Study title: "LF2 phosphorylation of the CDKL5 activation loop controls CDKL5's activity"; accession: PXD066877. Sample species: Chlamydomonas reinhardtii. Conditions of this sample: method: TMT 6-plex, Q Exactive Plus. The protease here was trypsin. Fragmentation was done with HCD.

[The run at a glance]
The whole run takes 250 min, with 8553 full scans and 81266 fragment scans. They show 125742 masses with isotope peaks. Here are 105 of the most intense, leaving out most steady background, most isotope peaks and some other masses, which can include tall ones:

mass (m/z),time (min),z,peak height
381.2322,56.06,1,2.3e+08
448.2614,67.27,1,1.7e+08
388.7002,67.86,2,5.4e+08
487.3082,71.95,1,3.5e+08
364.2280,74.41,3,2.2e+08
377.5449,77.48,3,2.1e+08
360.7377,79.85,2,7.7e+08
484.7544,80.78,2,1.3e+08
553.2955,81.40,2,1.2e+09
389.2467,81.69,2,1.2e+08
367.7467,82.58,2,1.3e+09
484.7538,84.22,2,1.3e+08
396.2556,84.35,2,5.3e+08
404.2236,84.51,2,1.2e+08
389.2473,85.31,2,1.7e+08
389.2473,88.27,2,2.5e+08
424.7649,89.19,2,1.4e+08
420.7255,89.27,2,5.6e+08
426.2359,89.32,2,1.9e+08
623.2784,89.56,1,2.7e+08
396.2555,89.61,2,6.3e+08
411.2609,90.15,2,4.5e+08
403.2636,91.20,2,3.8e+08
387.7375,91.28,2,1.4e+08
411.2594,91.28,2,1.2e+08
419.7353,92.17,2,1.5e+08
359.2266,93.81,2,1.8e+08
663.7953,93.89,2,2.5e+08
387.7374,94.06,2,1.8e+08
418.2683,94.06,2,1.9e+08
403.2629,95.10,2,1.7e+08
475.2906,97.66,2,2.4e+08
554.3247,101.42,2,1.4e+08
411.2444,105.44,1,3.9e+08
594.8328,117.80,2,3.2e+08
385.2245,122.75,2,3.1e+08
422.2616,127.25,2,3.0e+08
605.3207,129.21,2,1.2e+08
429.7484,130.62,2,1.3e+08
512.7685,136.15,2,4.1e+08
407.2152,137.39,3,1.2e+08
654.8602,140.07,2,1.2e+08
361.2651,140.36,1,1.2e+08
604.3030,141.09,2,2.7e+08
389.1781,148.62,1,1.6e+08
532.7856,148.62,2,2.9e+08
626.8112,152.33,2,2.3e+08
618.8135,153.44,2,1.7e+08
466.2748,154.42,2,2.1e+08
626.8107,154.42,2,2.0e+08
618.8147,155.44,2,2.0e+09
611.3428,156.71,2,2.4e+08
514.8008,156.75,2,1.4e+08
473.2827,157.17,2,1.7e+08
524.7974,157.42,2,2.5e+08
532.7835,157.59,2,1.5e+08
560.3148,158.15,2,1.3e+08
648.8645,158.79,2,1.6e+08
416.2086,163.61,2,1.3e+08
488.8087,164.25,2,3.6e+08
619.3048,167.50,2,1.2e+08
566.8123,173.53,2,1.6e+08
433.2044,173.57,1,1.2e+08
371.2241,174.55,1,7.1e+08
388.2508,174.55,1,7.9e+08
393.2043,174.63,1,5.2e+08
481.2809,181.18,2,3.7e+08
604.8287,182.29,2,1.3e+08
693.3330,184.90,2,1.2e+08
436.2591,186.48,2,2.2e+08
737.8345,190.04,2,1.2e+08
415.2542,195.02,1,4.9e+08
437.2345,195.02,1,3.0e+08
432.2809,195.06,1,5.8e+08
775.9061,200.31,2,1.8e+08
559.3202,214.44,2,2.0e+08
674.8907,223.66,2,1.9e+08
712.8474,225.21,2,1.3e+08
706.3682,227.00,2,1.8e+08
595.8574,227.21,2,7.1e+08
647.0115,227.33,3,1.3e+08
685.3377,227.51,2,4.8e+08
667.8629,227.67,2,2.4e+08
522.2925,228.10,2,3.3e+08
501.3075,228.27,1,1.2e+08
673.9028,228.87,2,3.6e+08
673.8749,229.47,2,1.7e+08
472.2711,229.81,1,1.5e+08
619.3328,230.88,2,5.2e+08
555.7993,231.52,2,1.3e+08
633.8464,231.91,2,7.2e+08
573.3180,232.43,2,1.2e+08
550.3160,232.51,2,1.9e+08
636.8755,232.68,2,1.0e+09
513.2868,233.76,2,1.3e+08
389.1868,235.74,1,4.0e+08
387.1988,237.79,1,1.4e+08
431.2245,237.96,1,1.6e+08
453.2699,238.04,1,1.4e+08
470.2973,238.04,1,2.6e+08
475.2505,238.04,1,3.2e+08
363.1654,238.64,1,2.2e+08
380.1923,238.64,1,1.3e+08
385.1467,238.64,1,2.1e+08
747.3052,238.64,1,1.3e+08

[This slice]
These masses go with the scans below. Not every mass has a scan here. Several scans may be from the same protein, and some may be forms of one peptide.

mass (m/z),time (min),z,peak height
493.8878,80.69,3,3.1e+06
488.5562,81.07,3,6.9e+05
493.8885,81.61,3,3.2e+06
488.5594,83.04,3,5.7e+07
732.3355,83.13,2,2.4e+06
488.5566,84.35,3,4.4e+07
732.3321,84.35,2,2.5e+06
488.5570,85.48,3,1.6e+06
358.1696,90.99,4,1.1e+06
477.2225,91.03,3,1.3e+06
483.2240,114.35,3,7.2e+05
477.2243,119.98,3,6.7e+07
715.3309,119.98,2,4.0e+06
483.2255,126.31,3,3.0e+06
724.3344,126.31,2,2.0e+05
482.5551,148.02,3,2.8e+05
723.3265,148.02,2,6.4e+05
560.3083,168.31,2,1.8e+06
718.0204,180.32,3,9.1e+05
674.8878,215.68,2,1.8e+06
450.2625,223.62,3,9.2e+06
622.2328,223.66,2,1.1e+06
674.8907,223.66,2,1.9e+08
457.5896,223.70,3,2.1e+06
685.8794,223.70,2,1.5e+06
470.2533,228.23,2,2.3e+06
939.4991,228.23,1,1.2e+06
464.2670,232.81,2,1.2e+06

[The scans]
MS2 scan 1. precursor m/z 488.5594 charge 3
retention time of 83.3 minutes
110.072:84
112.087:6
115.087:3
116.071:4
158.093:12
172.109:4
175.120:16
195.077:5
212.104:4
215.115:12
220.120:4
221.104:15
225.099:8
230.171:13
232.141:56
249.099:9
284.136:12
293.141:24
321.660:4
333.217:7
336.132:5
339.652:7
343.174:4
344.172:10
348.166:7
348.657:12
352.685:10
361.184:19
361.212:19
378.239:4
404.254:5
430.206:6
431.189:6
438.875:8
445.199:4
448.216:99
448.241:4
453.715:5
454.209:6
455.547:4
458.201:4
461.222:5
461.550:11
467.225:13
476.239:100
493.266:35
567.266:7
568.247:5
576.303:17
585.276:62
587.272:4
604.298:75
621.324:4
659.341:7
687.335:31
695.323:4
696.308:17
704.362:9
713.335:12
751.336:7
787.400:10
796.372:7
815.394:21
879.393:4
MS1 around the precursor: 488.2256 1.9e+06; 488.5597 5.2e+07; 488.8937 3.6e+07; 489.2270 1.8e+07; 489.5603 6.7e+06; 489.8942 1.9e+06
What each peak is: 476.239 b(2); 448.216 y(4); 110.072 immonium H; 604.298 b(3); 585.276 y(5); 232.141 y(2); 687.335 b(4)-64; 293.141 y(5)^2; 815.394 b(5)-64; 361.212 b(1); 361.184 y(3); 576.303 a(3); 696.308 y(6)-17; 175.120 y(1); 230.171 intact tag; 467.225 precursor-64^3; 713.335 y(6); 158.093 y(1)-17; 284.136 y(5)-18^2; 215.115 y(2)-17; 348.657 y(6)-17^2; 225.099 int(HS); 567.266 y(5)-18; 796.372 y(7)-64; 751.336 b(4); 348.166 y(6)-18^2; 333.217 a(1); 112.087 immonium R-17; 431.189 y(4)-17; 430.206 y(4)-18; 568.247 y(5)-17; 587.272 b(3)-17; 448.241 a(2); 695.323 y(6)-18; 879.393 b(5); 343.174 y(3)-18
Peptide matches: {"[TMT6plex]-MDQM[Oxidation]QHSEGR": 0.99}

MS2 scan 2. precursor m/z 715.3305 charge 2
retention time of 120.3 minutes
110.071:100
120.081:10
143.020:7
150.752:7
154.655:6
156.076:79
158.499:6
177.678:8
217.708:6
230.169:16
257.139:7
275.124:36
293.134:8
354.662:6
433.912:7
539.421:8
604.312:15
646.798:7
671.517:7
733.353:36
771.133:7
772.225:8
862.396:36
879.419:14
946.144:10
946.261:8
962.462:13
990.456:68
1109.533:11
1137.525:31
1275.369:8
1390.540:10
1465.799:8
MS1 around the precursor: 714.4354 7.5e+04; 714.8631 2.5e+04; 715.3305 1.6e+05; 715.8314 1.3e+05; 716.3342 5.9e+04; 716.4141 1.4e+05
What each peak is: 110.071 immonium H; 156.076 y(1); 990.456 b(7); 862.396 b(6); 733.353 b(5); 275.124 y(2)-18; 1137.525 b(8); 230.169 intact tag; 604.312 b(4); 962.462 a(7); 1109.533 a(8); 120.081 immonium F; 293.134 y(2)
Peptide matches: {"[TMT6plex]-GSTEEEQFHH": 0.99}

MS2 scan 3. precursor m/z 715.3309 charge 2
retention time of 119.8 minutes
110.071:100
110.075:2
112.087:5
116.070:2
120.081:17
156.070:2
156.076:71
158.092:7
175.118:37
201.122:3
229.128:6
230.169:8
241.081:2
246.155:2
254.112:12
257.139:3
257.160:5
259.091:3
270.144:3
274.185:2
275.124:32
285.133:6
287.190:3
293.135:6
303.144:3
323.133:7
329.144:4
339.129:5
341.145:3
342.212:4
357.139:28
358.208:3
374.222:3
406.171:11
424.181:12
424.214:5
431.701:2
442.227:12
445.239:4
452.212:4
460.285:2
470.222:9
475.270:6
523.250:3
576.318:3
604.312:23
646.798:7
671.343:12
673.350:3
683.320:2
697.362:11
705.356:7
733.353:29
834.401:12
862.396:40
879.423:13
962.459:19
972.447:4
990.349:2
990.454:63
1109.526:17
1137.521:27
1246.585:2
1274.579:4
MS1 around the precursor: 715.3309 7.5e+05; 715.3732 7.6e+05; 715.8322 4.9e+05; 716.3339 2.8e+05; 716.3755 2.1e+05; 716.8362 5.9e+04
The same precursor as scan 2. Shared peaks include scan 2's b(4), b(5), b(6), b(7), b(8), y(1) and y(2).
What each peak is: 110.071 immonium H; 156.076 y(1); 990.454 b(7); 862.396 b(6); 275.124 y(2)-18; 733.353 b(5); 1137.521 b(8); 604.312 b(4); 962.459 a(7); 1109.526 a(8); 120.081 immonium F; 834.401 a(6); 230.169 intact tag; 705.356 a(5); 285.133 int(FH); 293.135 y(2); 475.270 b(3); 972.447 b(7)-18; 1274.579 b(9); 257.139 int(FH-28); 374.222 b(2); 287.190 b(1); 259.091 int(EE); 576.318 a(4); 241.081 int(EE-18); 1246.585 a(9)
Peptide matches: {"[TMT6plex]-GSTEEEQFHH": 0.99}

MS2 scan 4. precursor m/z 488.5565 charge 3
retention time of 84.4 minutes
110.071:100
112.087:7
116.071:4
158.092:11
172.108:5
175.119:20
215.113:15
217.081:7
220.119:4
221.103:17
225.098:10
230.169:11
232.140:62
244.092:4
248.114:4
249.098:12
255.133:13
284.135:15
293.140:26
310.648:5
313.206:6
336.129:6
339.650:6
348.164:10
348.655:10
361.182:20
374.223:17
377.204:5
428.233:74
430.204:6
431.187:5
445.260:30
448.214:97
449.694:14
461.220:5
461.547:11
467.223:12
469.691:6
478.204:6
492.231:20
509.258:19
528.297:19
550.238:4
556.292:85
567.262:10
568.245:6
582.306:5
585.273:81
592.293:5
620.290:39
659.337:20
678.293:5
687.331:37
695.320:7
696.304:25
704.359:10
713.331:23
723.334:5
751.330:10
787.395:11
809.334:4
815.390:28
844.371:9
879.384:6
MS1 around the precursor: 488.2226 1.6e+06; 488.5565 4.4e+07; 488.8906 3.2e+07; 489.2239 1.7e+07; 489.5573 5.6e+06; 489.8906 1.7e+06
The same precursor as scan 1. A modification may sit on another residue here, which would move the fragments between the two sites. Recurring here: scan 1's b(5), y(1), y(2), y(3), y(4), y(5), y(5)^2 and y(6).
What each peak is: 110.071 immonium H; 448.214 y(4); 556.292 b(3)-64; 585.273 y(5); 428.233 b(2)-64; 232.140 y(2); 620.290 b(3); 687.331 b(4)-64; 815.390 b(5)-64; 293.140 y(5)^2; 696.304 y(6)-17; 713.331 y(6); 361.182 y(3); 492.231 b(2); 175.119 y(1); 215.113 y(2)-17; 284.135 y(5)-18^2; 467.223 precursor-64^3; 158.092 y(1)-17; 230.169 intact tag; 751.330 b(4); 567.262 y(5)-18; 348.164 y(6)-18^2; 225.098 int(HS); 348.655 y(6)-17^2; 844.371 y(7); 217.081 int(SE); 695.320 y(6)-18; 112.087 immonium R-17; 430.204 y(4)-18; 568.245 y(5)-17; 478.204 y(8)-17^2; 879.384 b(5); 377.204 b(1); 592.293 a(3); 431.187 y(4)-17; 723.334 a(4); 244.092 int(DQ)
Peptide matches: {"[TMT6plex]-M[Oxidation]DQMQHSEGR": 0.99}

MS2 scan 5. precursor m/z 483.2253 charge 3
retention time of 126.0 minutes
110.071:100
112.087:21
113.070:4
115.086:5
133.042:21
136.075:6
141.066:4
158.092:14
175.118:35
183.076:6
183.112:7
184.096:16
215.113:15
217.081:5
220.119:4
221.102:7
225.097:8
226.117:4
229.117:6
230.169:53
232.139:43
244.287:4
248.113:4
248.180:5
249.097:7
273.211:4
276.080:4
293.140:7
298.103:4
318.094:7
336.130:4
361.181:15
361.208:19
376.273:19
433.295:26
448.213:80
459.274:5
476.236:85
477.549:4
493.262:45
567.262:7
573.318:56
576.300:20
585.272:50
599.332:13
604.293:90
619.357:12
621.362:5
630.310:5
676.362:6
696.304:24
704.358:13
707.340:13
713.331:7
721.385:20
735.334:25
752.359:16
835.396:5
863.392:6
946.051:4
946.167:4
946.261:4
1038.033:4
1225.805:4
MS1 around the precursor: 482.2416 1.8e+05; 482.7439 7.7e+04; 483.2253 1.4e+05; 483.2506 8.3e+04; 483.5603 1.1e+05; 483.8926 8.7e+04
Relative to scan 4, the neutral mass is about 15.99 Da lighter. The peaks in common include that scan's y(1), y(2), y(3), y(4), y(5), y(5)^2 and y(6). Moved by the same mass: scan 4's b(1) to 361.208, b(2) to 476.236, b(3) to 604.293, b(4) to 735.334, b(5) to 863.392.
What each peak is: 110.071 immonium H; 604.293 b(3); 476.236 b(2); 448.213 y(4); 230.169 intact tag; 585.272 y(5); 232.139 y(2); 175.118 y(1); 735.334 b(4); 696.304 y(6)-17; 112.087 immonium R-17; 576.300 a(3); 361.208 b(1); 215.113 y(2)-17; 361.181 y(3); 158.092 y(1)-17; 707.340 a(4); 225.097 int(HS); 713.331 y(6); 567.262 y(5)-18; 293.140 y(5)^2; 863.392 b(5); 835.396 a(5); 217.081 int(SE); 477.549 precursor-17^3
Peptide matches: {"[TMT6plex]-MDQMQHSEGR": 0.99}

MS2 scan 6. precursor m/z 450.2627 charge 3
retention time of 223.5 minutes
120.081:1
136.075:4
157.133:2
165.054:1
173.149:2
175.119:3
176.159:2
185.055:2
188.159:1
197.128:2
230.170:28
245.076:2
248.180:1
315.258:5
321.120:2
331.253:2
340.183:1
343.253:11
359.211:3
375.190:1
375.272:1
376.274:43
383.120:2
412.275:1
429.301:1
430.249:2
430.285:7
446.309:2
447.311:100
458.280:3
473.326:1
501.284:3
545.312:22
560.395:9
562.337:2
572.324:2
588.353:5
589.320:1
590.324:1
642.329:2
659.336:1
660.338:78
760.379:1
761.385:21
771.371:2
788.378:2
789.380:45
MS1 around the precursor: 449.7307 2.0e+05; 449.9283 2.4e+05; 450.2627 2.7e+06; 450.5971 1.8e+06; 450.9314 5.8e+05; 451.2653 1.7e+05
What each peak is: 447.311 y(2); 660.338 b(4); 789.380 b(5); 376.274 y(1); 230.170 intact tag; 545.312 b(3); 761.385 a(5); 343.253 b(1); 560.395 y(3); 430.285 b(2); 315.258 a(1); 642.329 b(4)-18; 245.076 int(DE); 771.371 b(5)-18; 412.275 b(2)-18; 429.301 y(2)-18
Peptide matches: {"[TMT6plex]-LSDDEIAK[TMT6plex]": 0.99}

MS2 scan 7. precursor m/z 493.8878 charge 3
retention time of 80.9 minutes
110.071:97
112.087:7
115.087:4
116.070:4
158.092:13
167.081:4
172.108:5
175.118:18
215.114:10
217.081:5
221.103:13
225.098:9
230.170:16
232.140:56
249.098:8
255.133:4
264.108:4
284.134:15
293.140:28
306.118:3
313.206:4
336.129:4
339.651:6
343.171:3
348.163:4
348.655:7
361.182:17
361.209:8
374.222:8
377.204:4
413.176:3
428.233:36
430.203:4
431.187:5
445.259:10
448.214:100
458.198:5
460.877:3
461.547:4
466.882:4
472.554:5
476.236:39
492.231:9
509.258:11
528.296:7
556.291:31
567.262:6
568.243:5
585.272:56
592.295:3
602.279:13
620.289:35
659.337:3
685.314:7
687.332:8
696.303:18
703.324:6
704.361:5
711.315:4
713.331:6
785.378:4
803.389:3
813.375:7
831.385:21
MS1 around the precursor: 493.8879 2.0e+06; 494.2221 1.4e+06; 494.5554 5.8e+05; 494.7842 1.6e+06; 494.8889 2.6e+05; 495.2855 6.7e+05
Compared with scan 1, this peptide measures about 15.99 Da heavier. The peaks in common include scan 1's y(1), y(2), y(3), y(4), y(5), y(5)^2 and y(6). Shifted by that mass: that scan's b(1) to 377.204, b(2) to 492.231, b(3) to 620.289.
What each peak is: 448.214 y(4); 110.071 immonium H; 585.272 y(5); 232.140 y(2); 428.233 b(2)-64; 620.289 b(3); 556.291 b(3)-64; 293.140 y(5)^2; 831.385 b(5)-64; 175.118 y(1); 696.303 y(6)-17; 361.182 y(3); 230.170 intact tag; 284.134 y(5)-18^2; 158.092 y(1)-17; 602.279 b(3)-18; 215.114 y(2)-17; 492.231 b(2); 225.098 int(HS); 348.655 y(6)-17^2; 112.087 immonium R-17; 567.262 y(5)-18; 703.324 b(4)-64; 713.331 y(6); 472.554 precursor-64^3; 568.243 y(5)-17; 431.187 y(4)-17; 217.081 int(SE); 377.204 b(1); 348.163 y(6)-18^2; 430.203 y(4)-18; 592.295 a(3); 343.171 y(3)-18
Peptide matches: {"[TMT6plex]-M[Oxidation]DQM[Oxidation]QHSEGR": 0.99}

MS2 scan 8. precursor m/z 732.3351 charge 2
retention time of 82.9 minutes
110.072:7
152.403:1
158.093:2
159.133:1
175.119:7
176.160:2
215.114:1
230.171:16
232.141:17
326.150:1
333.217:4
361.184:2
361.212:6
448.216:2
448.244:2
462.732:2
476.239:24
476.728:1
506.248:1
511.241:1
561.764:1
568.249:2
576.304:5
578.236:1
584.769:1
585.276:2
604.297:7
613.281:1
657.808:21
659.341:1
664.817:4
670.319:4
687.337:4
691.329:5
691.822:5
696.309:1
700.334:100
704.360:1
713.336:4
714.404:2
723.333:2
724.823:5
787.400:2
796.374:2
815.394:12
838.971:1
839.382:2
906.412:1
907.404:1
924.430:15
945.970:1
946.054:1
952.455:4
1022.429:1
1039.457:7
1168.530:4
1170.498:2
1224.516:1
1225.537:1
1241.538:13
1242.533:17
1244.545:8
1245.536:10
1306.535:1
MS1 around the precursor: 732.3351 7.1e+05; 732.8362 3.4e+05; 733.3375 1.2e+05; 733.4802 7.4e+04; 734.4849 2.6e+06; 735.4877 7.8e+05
The same neutral mass as scan 1, at another charge and at about the same time. The peaks in common include scan 1's b(2), b(3), y(1), y(2), y(3), y(4), y(5) and y(6).
What each peak is: 700.334 precursor-64^2; 476.239 b(2); 232.141 y(2); 230.171 intact tag; 924.430 y(8)-64; 815.394 b(5)-64; 1039.457 y(9)-64; 110.072 immonium H; 604.297 b(3); 175.119 y(1); 361.212 b(1); 576.304 a(3); 687.337 b(4)-64; 333.217 a(1); 952.455 b(6)-64; 1168.530 b(8)-64; 713.336 y(6); 585.276 y(5); 796.374 y(7)-64; 448.216 y(4); 361.184 y(3); 158.093 y(1)-17; 568.249 y(5)-17; 448.244 a(2); 723.333 precursor-18^2; 215.114 y(2)-17; 696.309 y(6)-17
Peptide matches: {"[TMT6plex]-MDQM[Oxidation]QHSEGR": 0.99}

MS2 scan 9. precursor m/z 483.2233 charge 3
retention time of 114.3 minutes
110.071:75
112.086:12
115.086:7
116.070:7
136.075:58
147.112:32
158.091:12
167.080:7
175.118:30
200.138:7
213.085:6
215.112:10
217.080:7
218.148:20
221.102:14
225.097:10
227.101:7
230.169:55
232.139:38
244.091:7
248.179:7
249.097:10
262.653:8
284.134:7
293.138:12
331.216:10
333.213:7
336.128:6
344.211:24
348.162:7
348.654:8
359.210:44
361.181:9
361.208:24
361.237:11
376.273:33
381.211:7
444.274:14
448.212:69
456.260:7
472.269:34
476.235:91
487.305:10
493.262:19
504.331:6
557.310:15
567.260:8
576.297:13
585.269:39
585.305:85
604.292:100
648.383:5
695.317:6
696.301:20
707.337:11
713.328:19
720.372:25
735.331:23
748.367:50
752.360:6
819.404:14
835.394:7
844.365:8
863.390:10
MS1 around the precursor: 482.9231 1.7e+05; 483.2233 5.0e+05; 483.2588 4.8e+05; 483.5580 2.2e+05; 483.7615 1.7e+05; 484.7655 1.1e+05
The same precursor as scan 5, but 12 min earlier. The peaks in common include scan 5's b(5), y(1), y(2), y(3), y(4), y(5), y(5)^2 and y(6).
What each peak is: 604.292 b(3); 476.235 b(2); 110.071 immonium H; 448.212 y(4); 230.169 intact tag; 585.269 y(5); 232.139 y(2); 175.118 y(1); 361.208 b(1); 735.331 b(4); 696.301 y(6)-17; 713.328 y(6); 576.297 a(3); 158.091 y(1)-17; 112.086 immonium R-17; 293.138 y(5)^2; 707.337 a(4); 215.112 y(2)-17; 863.390 b(5); 225.097 int(HS); 361.181 y(3); 348.654 y(6)-17^2; 567.260 y(5)-18; 844.365 y(7); 835.394 a(5); 348.162 y(6)-18^2; 284.134 y(5)-18^2; 217.080 int(SE); 244.091 int(DQ); 333.213 a(1); 695.317 y(6)-18
Peptide matches: {"[TMT6plex]-MDQMQHSEGR": 0.99}

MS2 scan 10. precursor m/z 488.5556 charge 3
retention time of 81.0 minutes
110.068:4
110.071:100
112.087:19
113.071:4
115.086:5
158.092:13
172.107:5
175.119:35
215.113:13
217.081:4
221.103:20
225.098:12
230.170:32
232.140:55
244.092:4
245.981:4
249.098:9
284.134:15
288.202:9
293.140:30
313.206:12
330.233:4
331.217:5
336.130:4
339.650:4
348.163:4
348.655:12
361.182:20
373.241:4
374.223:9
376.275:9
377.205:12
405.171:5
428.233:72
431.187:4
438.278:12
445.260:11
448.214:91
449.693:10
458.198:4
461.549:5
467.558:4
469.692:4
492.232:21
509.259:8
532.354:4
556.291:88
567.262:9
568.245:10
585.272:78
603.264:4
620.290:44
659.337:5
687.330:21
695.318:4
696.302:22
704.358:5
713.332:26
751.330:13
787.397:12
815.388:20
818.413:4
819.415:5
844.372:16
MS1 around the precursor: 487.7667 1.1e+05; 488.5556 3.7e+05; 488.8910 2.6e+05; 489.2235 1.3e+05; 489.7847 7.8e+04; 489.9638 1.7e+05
Same precursor as scan 4, but 3 min earlier. Shared peaks include that scan's y(1), y(2), y(3), y(4), y(5), y(5)^2, y(6) and y(7).
What each peak is: 110.071 immonium H; 448.214 y(4); 556.291 b(3)-64; 585.272 y(5); 428.233 b(2)-64; 232.140 y(2); 620.290 b(3); 175.119 y(1); 230.170 intact tag; 293.140 y(5)^2; 713.332 y(6); 696.302 y(6)-17; 687.330 b(4)-64; 492.232 b(2); 361.182 y(3); 815.388 b(5)-64; 112.087 immonium R-17; 844.372 y(7); 284.134 y(5)-18^2; 751.330 b(4); 158.092 y(1)-17; 215.113 y(2)-17; 348.655 y(6)-17^2; 225.098 int(HS); 377.205 b(1); 568.245 y(5)-17; 567.262 y(5)-18; 695.318 y(6)-18; 217.081 int(SE); 431.187 y(4)-17; 348.163 y(6)-18^2; 244.092 int(DQ); 603.264 b(3)-17
Peptide matches: {"[TMT6plex]-M[Oxidation]DQMQHSEGR": 0.99}

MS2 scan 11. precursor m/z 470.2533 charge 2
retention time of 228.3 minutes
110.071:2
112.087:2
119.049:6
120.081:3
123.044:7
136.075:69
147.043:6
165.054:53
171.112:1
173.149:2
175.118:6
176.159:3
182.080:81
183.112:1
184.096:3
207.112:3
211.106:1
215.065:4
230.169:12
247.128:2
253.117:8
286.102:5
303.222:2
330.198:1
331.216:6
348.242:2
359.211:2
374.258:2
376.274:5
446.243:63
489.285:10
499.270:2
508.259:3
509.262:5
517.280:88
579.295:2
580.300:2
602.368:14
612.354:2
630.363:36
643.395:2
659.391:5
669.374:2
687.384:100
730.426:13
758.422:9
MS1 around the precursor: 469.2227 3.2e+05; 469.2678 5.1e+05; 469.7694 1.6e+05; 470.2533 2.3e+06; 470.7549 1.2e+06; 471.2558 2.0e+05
What each peak is: 687.384 b(5); 517.280 b(3); 182.080 y(1); 136.075 immonium Y; 446.243 b(2); 630.363 b(4); 602.368 a(4); 730.426 a(6); 230.169 intact tag; 489.285 a(3); 758.422 b(6); 253.117 y(2); 331.216 b(1); 659.391 a(5); 669.374 b(5)-18; 303.222 a(1); 499.270 b(3)-18; 612.354 b(4)-18; 171.112 int(LG)
Peptide matches: {"[TMT6plex]-TDALGAY": 0.99}

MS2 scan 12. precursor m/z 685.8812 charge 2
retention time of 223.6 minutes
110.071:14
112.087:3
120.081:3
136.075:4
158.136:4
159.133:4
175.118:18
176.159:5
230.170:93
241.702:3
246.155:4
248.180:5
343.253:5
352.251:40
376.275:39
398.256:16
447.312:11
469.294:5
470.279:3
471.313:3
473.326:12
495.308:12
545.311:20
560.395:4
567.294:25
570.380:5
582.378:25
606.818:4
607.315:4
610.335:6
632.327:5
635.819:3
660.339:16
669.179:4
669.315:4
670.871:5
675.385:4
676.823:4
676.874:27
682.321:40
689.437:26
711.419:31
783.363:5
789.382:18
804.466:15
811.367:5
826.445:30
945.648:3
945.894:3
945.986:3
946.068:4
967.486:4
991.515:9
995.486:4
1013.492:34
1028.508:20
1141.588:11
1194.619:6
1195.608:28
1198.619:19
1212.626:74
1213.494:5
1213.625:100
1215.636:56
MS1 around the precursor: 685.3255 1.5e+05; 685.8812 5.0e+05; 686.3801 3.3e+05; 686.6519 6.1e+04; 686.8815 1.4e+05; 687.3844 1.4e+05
Against scan 6, the neutral mass is about 21.98 Da heavier. Recurring here: that scan's b(1), b(3), y(1), y(2) and y(3). Shifted by that mass: that scan's b(4) to 682.321, b(5) to 811.367.
What each peak is: 230.170 intact tag; 682.321 b(4); 376.275 y(1); 826.445 y(5); 676.874 precursor-18^2; 689.437 y(4); 545.311 b(3); 1028.508 y(7); 447.312 y(2); 783.363 a(5); 811.367 b(5); 343.253 b(1); 560.395 y(3); 967.486 a(7); 995.486 b(7)
Peptide matches: {"[TMT6plex]-LSDDEIAK[TMT6plex] + a sodium ion in place of a proton (+21.982 Da) (site open)": 0.90}

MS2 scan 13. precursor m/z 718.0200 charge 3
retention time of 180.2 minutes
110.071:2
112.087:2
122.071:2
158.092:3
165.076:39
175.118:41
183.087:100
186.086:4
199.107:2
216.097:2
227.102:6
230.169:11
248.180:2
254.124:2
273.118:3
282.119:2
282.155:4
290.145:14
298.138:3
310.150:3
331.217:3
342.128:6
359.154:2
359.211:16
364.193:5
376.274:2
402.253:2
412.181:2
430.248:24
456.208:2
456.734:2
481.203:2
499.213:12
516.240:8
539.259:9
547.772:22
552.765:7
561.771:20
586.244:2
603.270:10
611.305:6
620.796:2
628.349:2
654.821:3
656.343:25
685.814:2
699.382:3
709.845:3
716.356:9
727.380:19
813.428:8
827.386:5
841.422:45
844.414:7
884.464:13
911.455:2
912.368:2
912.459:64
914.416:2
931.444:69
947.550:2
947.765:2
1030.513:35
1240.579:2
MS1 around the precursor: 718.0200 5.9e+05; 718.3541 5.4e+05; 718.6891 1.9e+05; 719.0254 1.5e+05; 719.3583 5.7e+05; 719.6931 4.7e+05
What each peak is: none made
Peptide matches: unidentified

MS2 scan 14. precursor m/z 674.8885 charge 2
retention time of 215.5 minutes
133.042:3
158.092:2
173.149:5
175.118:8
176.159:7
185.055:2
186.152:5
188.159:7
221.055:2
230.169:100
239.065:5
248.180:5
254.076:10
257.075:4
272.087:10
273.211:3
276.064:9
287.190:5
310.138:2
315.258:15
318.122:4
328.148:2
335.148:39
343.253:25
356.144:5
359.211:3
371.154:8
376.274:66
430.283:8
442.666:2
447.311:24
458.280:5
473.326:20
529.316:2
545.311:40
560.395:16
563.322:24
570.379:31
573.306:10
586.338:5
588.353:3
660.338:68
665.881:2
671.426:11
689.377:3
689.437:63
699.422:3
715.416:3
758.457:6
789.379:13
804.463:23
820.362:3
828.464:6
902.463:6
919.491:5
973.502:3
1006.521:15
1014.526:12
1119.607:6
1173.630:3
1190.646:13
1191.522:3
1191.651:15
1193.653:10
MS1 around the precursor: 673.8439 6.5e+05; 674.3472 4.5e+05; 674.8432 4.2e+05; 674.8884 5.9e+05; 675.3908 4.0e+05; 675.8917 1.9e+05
The same neutral mass as scan 6, at another charge, but 8 min earlier. Recurring here: that scan's b(1), b(2), b(3), b(4), b(5), y(1), y(2) and y(3).
What each peak is: 230.169 intact tag; 660.338 b(4); 376.274 y(1); 689.437 y(4); 545.311 b(3); 343.253 b(1); 447.311 y(2); 804.463 y(5); 560.395 y(3); 1006.521 y(7); 315.258 a(1); 789.379 b(5); 671.426 y(4)-18; 430.283 b(2); 902.463 b(6); 919.491 y(6); 973.502 b(7); 665.881 precursor-18^2
Peptide matches: {"[TMT6plex]-LSDDEIAK[TMT6plex]": 0.99}

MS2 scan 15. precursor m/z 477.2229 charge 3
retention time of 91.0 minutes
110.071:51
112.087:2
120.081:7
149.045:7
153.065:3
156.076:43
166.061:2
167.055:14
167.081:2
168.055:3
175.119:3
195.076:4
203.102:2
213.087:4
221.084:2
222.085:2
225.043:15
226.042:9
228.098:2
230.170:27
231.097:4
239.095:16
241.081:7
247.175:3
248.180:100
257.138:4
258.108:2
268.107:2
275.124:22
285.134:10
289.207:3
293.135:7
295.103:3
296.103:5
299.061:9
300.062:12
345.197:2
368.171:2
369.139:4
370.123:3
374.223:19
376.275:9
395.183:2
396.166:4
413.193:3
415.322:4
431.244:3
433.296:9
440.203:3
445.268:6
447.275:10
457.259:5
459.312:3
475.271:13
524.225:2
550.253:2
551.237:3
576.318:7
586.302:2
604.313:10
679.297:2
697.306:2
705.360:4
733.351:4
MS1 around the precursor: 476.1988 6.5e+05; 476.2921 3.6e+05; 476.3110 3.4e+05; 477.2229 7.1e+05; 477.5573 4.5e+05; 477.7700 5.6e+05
Same neutral mass as scan 3, at another charge, but 29 min earlier. The peaks in common include scan 3's b(2), b(3), b(4), b(5), y(1) and y(2).
What each peak is: 110.071 immonium H; 156.076 y(1); 230.170 intact tag; 275.124 y(2)-18; 374.223 b(2); 475.271 b(3); 447.275 a(3); 604.313 b(4); 293.135 y(2); 120.081 immonium F; 576.318 a(4); 457.259 b(3)-18; 733.351 b(5); 705.360 a(5); 440.203 y(3); 413.193 int(QFH); 551.237 y(4)-17; 586.302 b(4)-18; 550.253 y(4)-18; 679.297 y(5)-18; 697.306 y(5)
Peptide matches: {"[TMT6plex]-GSTEEEQFHH": 0.99}

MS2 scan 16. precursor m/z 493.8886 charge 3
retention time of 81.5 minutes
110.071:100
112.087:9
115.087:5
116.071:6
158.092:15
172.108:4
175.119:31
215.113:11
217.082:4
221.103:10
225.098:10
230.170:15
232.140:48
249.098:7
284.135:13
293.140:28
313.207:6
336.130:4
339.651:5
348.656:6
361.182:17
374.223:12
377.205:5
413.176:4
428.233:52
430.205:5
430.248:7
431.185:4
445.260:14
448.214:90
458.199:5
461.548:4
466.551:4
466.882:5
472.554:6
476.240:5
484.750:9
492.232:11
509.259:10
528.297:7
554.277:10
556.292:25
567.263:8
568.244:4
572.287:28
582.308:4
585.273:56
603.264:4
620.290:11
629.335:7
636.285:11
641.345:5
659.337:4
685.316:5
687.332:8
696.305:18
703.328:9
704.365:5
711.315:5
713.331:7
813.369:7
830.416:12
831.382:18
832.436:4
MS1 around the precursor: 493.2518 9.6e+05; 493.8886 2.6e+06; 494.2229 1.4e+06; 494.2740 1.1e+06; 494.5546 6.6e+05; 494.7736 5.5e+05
Same precursor as scan 7. Recurring here: that scan's b(3), y(1), y(2), y(3), y(4), y(5), y(5)^2 and y(6).
What each peak is: 110.071 immonium H; 448.214 y(4); 585.273 y(5); 428.233 b(2)-64; 232.140 y(2); 175.119 y(1); 293.140 y(5)^2; 556.292 b(3)-64; 831.382 b(5)-64; 696.305 y(6)-17; 361.182 y(3); 158.092 y(1)-17; 230.170 intact tag; 284.135 y(5)-18^2; 492.232 b(2); 620.290 b(3); 215.113 y(2)-17; 225.098 int(HS); 112.087 immonium R-17; 703.328 b(4)-64; 567.263 y(5)-18; 713.331 y(6); 348.656 y(6)-17^2; 472.554 precursor-64^3; 377.205 b(1); 430.205 y(4)-18; 217.082 int(SE); 431.185 y(4)-17; 568.244 y(5)-17; 603.264 b(3)-17
Peptide matches: {"[TMT6plex]-M[Oxidation]DQM[Oxidation]QHSEGR": 0.99}

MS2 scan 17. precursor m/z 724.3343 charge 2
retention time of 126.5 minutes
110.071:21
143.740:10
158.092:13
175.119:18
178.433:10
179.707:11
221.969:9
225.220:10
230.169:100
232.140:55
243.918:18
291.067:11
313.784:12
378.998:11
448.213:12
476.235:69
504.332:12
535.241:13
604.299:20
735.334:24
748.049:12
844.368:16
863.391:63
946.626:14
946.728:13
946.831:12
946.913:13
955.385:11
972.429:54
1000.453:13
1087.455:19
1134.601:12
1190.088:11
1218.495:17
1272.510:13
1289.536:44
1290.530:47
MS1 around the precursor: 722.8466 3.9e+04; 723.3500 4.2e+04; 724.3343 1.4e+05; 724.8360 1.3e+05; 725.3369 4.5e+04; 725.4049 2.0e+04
The same neutral mass as scan 5, in a different charge state and at about the same time. The peaks in common include that scan's b(2), b(3), b(4), b(5), y(1), y(2) and y(4).
What each peak is: 230.169 intact tag; 476.235 b(2); 863.391 b(5); 232.140 y(2); 972.429 y(8); 735.334 b(4); 110.071 immonium H; 604.299 b(3); 1087.455 y(9); 175.119 y(1); 844.368 y(7); 1000.453 b(6); 158.092 y(1)-17; 535.241 b(7)-18^2; 448.213 y(4)
Peptide matches: {"[TMT6plex]-MDQMQHSEGR": 0.99}

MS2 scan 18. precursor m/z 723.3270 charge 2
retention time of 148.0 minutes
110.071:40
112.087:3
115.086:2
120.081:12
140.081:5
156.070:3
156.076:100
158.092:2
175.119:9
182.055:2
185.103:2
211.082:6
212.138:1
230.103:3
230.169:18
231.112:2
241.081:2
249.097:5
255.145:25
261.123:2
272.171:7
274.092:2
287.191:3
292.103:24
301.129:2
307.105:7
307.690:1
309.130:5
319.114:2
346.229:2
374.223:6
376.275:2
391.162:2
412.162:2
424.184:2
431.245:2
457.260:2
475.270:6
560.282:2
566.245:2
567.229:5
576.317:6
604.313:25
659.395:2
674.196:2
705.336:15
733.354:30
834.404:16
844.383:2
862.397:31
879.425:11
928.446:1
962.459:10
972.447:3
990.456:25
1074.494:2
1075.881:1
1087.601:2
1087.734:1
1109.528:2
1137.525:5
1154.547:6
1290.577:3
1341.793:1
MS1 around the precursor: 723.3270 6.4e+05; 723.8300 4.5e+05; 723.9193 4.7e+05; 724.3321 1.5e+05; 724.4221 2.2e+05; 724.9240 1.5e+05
Compared with scan 3, this peptide measures about 15.99 Da heavier. The peaks in common include that scan's b(2), b(3), b(4), b(5), b(6), b(7), b(8) and y(1). Moved by the same mass: scan 3's b(9) to 1290.577, y(2) to 309.130.
What each peak is: 156.076 y(1); 110.071 immonium H; 862.397 b(6); 733.354 b(5); 990.456 b(7); 604.313 b(4); 230.169 intact tag; 834.404 a(6); 120.081 immonium F; 962.459 a(7); 475.270 b(3); 374.223 b(2); 576.317 a(4); 567.229 y(4)-17; 309.130 y(2); 1137.525 b(8); 1290.577 b(9); 972.447 b(7)-18; 287.191 b(1); 301.129 int(FH[Oxidation]); 844.383 b(6)-18; 566.245 y(4)-18; 346.229 a(2); 1109.528 a(8); 457.260 b(3)-18
Peptide matches: {"[TMT6plex]-GSTEEEQFH[Oxidation]H": 0.90}

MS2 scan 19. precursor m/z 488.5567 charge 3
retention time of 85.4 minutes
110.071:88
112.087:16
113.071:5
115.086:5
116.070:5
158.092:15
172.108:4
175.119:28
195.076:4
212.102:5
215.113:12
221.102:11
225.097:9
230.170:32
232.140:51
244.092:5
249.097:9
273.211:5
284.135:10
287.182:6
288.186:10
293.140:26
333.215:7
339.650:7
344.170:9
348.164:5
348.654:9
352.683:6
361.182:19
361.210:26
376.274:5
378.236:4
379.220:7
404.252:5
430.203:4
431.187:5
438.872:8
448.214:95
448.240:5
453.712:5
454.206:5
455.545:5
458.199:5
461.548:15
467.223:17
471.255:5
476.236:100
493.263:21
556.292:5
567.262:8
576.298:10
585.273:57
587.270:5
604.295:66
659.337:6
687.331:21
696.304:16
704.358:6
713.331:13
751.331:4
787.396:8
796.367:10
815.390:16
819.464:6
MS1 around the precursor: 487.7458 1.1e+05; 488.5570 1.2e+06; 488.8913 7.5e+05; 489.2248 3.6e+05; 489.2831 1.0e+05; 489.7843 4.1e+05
Same precursor as scan 4. A modification may sit on another residue here, which would move the fragments between the two sites. Shared peaks include that scan's b(4), y(1), y(2), y(3), y(4), y(5), y(5)^2 and y(6).
What each peak is: 476.236 b(2); 448.214 y(4); 110.071 immonium H; 604.295 b(3); 585.273 y(5); 232.140 y(2); 230.170 intact tag; 175.119 y(1); 293.140 y(5)^2; 361.210 b(1); 687.331 b(4)-64; 361.182 y(3); 467.223 precursor-64^3; 696.304 y(6)-17; 815.390 b(5)-64; 112.087 immonium R-17; 158.092 y(1)-17; 713.331 y(6); 215.113 y(2)-17; 576.298 a(3); 796.367 y(7)-64; 284.135 y(5)-18^2; 348.654 y(6)-17^2; 225.097 int(HS); 567.262 y(5)-18; 333.215 a(1); 431.187 y(4)-17; 587.270 b(3)-17; 448.240 a(2); 348.164 y(6)-18^2; 244.092 int(DQ); 430.203 y(4)-18; 751.331 b(4)
Peptide matches: {"[TMT6plex]-MDQM[Oxidation]QHSEGR": 0.99}

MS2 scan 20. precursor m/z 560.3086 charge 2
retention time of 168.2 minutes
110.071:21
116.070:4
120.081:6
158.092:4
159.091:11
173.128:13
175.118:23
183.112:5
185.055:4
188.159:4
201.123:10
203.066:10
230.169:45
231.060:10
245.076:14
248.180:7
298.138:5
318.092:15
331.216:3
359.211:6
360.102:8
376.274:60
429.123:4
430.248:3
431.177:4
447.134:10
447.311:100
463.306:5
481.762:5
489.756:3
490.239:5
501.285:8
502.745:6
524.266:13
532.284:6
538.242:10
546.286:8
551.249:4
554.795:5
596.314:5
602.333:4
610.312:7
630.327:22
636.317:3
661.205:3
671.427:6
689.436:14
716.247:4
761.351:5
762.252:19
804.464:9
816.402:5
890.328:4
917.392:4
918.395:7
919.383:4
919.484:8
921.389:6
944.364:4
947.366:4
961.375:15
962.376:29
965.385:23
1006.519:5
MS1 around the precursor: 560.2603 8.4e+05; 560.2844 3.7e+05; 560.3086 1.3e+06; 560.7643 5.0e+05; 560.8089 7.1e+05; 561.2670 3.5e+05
Against scan 14, this peptide measures about 229.16 Da lighter. Shared peaks include that scan's y(1), y(2), y(4), y(5), y(6) and y(7). Shifted by that mass: that scan's b(2) to 201.123, b(4) to 431.177.
What each peak is: 447.311 y(2); 376.274 y(1); 230.169 intact tag; 318.092 int(SDD); 689.436 y(4); 173.128 a(2); 201.123 b(2); 447.134 int(SDDE); 804.464 y(5); 360.102 int(DDE); 919.484 y(6); 671.427 y(4)-18; 1006.519 y(7); 183.112 b(2)-18; 298.138 b(3)-18; 431.177 b(4)
Peptide matches: {"LSDDEIAK[TMT6plex]": 0.99}

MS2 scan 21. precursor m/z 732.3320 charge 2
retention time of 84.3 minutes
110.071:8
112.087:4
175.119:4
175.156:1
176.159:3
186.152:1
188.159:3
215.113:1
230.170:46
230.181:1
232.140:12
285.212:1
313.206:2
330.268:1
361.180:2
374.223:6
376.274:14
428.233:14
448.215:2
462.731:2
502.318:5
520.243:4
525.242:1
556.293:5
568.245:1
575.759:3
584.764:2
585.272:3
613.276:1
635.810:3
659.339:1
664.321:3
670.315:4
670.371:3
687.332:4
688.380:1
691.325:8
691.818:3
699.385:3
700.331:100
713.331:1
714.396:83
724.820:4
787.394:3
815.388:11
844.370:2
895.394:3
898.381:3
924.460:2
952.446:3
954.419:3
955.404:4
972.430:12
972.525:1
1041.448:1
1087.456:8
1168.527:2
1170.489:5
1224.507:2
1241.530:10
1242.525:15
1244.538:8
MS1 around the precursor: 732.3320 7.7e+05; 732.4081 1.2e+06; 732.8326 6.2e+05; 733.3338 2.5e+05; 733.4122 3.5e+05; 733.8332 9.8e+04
Same neutral mass as scan 19, at another charge. A modification may sit on another residue here, which would move the fragments between the two sites. Recurring here: scan 19's y(1), y(2), y(3), y(4), y(5) and y(6).
What each peak is: 700.331 precursor-64^2; 230.170 intact tag; 428.233 b(2)-64; 972.430 y(8); 232.140 y(2); 815.388 b(5)-64; 110.071 immonium H; 1087.456 y(9); 556.293 b(3)-64; 687.332 b(4)-64; 112.087 immonium R-17; 175.119 y(1); 955.404 y(8)-17; 585.272 y(5); 952.446 b(6)-64; 954.419 y(8)-18; 844.370 y(7); 448.215 y(4); 361.180 y(3); 1168.527 b(8)-64; 713.331 y(6); 568.245 y(5)-17; 215.113 y(2)-17
Peptide matches: {"[TMT6plex]-M[Oxidation]DQMQHSEGR": 0.90}

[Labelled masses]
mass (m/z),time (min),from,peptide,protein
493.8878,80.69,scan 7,[TMT6plex]-M[Oxidation]DQM[Oxidation]QHSEGR,isocitrate lyase (A8J244)
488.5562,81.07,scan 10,[TMT6plex]-M[Oxidation]DQMQHSEGR,isocitrate lyase (A8J244)
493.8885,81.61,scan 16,[TMT6plex]-M[Oxidation]DQM[Oxidation]QHSEGR,isocitrate lyase (A8J244)
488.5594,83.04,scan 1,[TMT6plex]-MDQM[Oxidation]QHSEGR,isocitrate lyase (A8J244)
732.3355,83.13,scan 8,[TMT6plex]-MDQM[Oxidation]QHSEGR,isocitrate lyase (A8J244)
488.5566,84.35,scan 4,[TMT6plex]-M[Oxidation]DQMQHSEGR,isocitrate lyase (A8J244)
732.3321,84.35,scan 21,[TMT6plex]-M[Oxidation]DQMQHSEGR,isocitrate lyase (A8J244)
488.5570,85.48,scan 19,[TMT6plex]-MDQM[Oxidation]QHSEGR,isocitrate lyase (A8J244)
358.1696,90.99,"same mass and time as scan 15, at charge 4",[TMT6plex]-GSTEEEQFHH,isocitrate lyase (A8J244)
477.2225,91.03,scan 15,[TMT6plex]-GSTEEEQFHH,isocitrate lyase (A8J244)
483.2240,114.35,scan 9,[TMT6plex]-MDQMQHSEGR,isocitrate lyase (A8J244)
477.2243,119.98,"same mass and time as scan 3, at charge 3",[TMT6plex]-GSTEEEQFHH,isocitrate lyase (A8J244)
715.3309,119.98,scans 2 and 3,[TMT6plex]-GSTEEEQFHH,isocitrate lyase (A8J244)
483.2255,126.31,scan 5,[TMT6plex]-MDQMQHSEGR,isocitrate lyase (A8J244)
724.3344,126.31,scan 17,[TMT6plex]-MDQMQHSEGR,isocitrate lyase (A8J244)
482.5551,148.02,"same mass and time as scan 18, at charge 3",[TMT6plex]-GSTEEEQFH[Oxidation]H,isocitrate lyase (A8J244)
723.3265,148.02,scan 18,[TMT6plex]-GSTEEEQFH[Oxidation]H,isocitrate lyase (A8J244)
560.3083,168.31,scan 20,LSDDEIAK[TMT6plex],isocitrate lyase (A8J244)
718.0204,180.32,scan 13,not assigned,-
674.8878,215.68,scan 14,[TMT6plex]-LSDDEIAK[TMT6plex],isocitrate lyase (A8J244)
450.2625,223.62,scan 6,[TMT6plex]-LSDDEIAK[TMT6plex],isocitrate lyase (A8J244)
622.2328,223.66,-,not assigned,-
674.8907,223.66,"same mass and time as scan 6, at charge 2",[TMT6plex]-LSDDEIAK[TMT6plex],isocitrate lyase (A8J244)
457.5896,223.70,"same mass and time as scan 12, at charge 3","[TMT6plex]-LSDDEIAK[TMT6plex] and a sodium ion in place of a proton (+21.982 Da), position not fixed by the fragments",isocitrate lyase (A8J244)
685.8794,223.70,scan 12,[TMT6plex]-LSDDEIAK[TMT6plex] with a sodium ion in place of a proton (+21.982 Da); the site is not settled,isocitrate lyase (A8J244)
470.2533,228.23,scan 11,[TMT6plex]-TDALGAY,isocitrate lyase (A8J244)
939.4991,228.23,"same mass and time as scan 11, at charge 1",[TMT6plex]-TDALGAY,isocitrate lyase (A8J244)
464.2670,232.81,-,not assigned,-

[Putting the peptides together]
- Scans 1, 2, 3, 4, 5, 6, 7, 8, 9, 10, 11, 12, 14, 15, 16, 17, 18, 19, 20 and 21: 4 peptides of isocitrate lyase (CHLRE_06g282800v5, A8J244). These scans cover residues 119-128, 216-222, 311-318 and 408-417 of its 417 residues.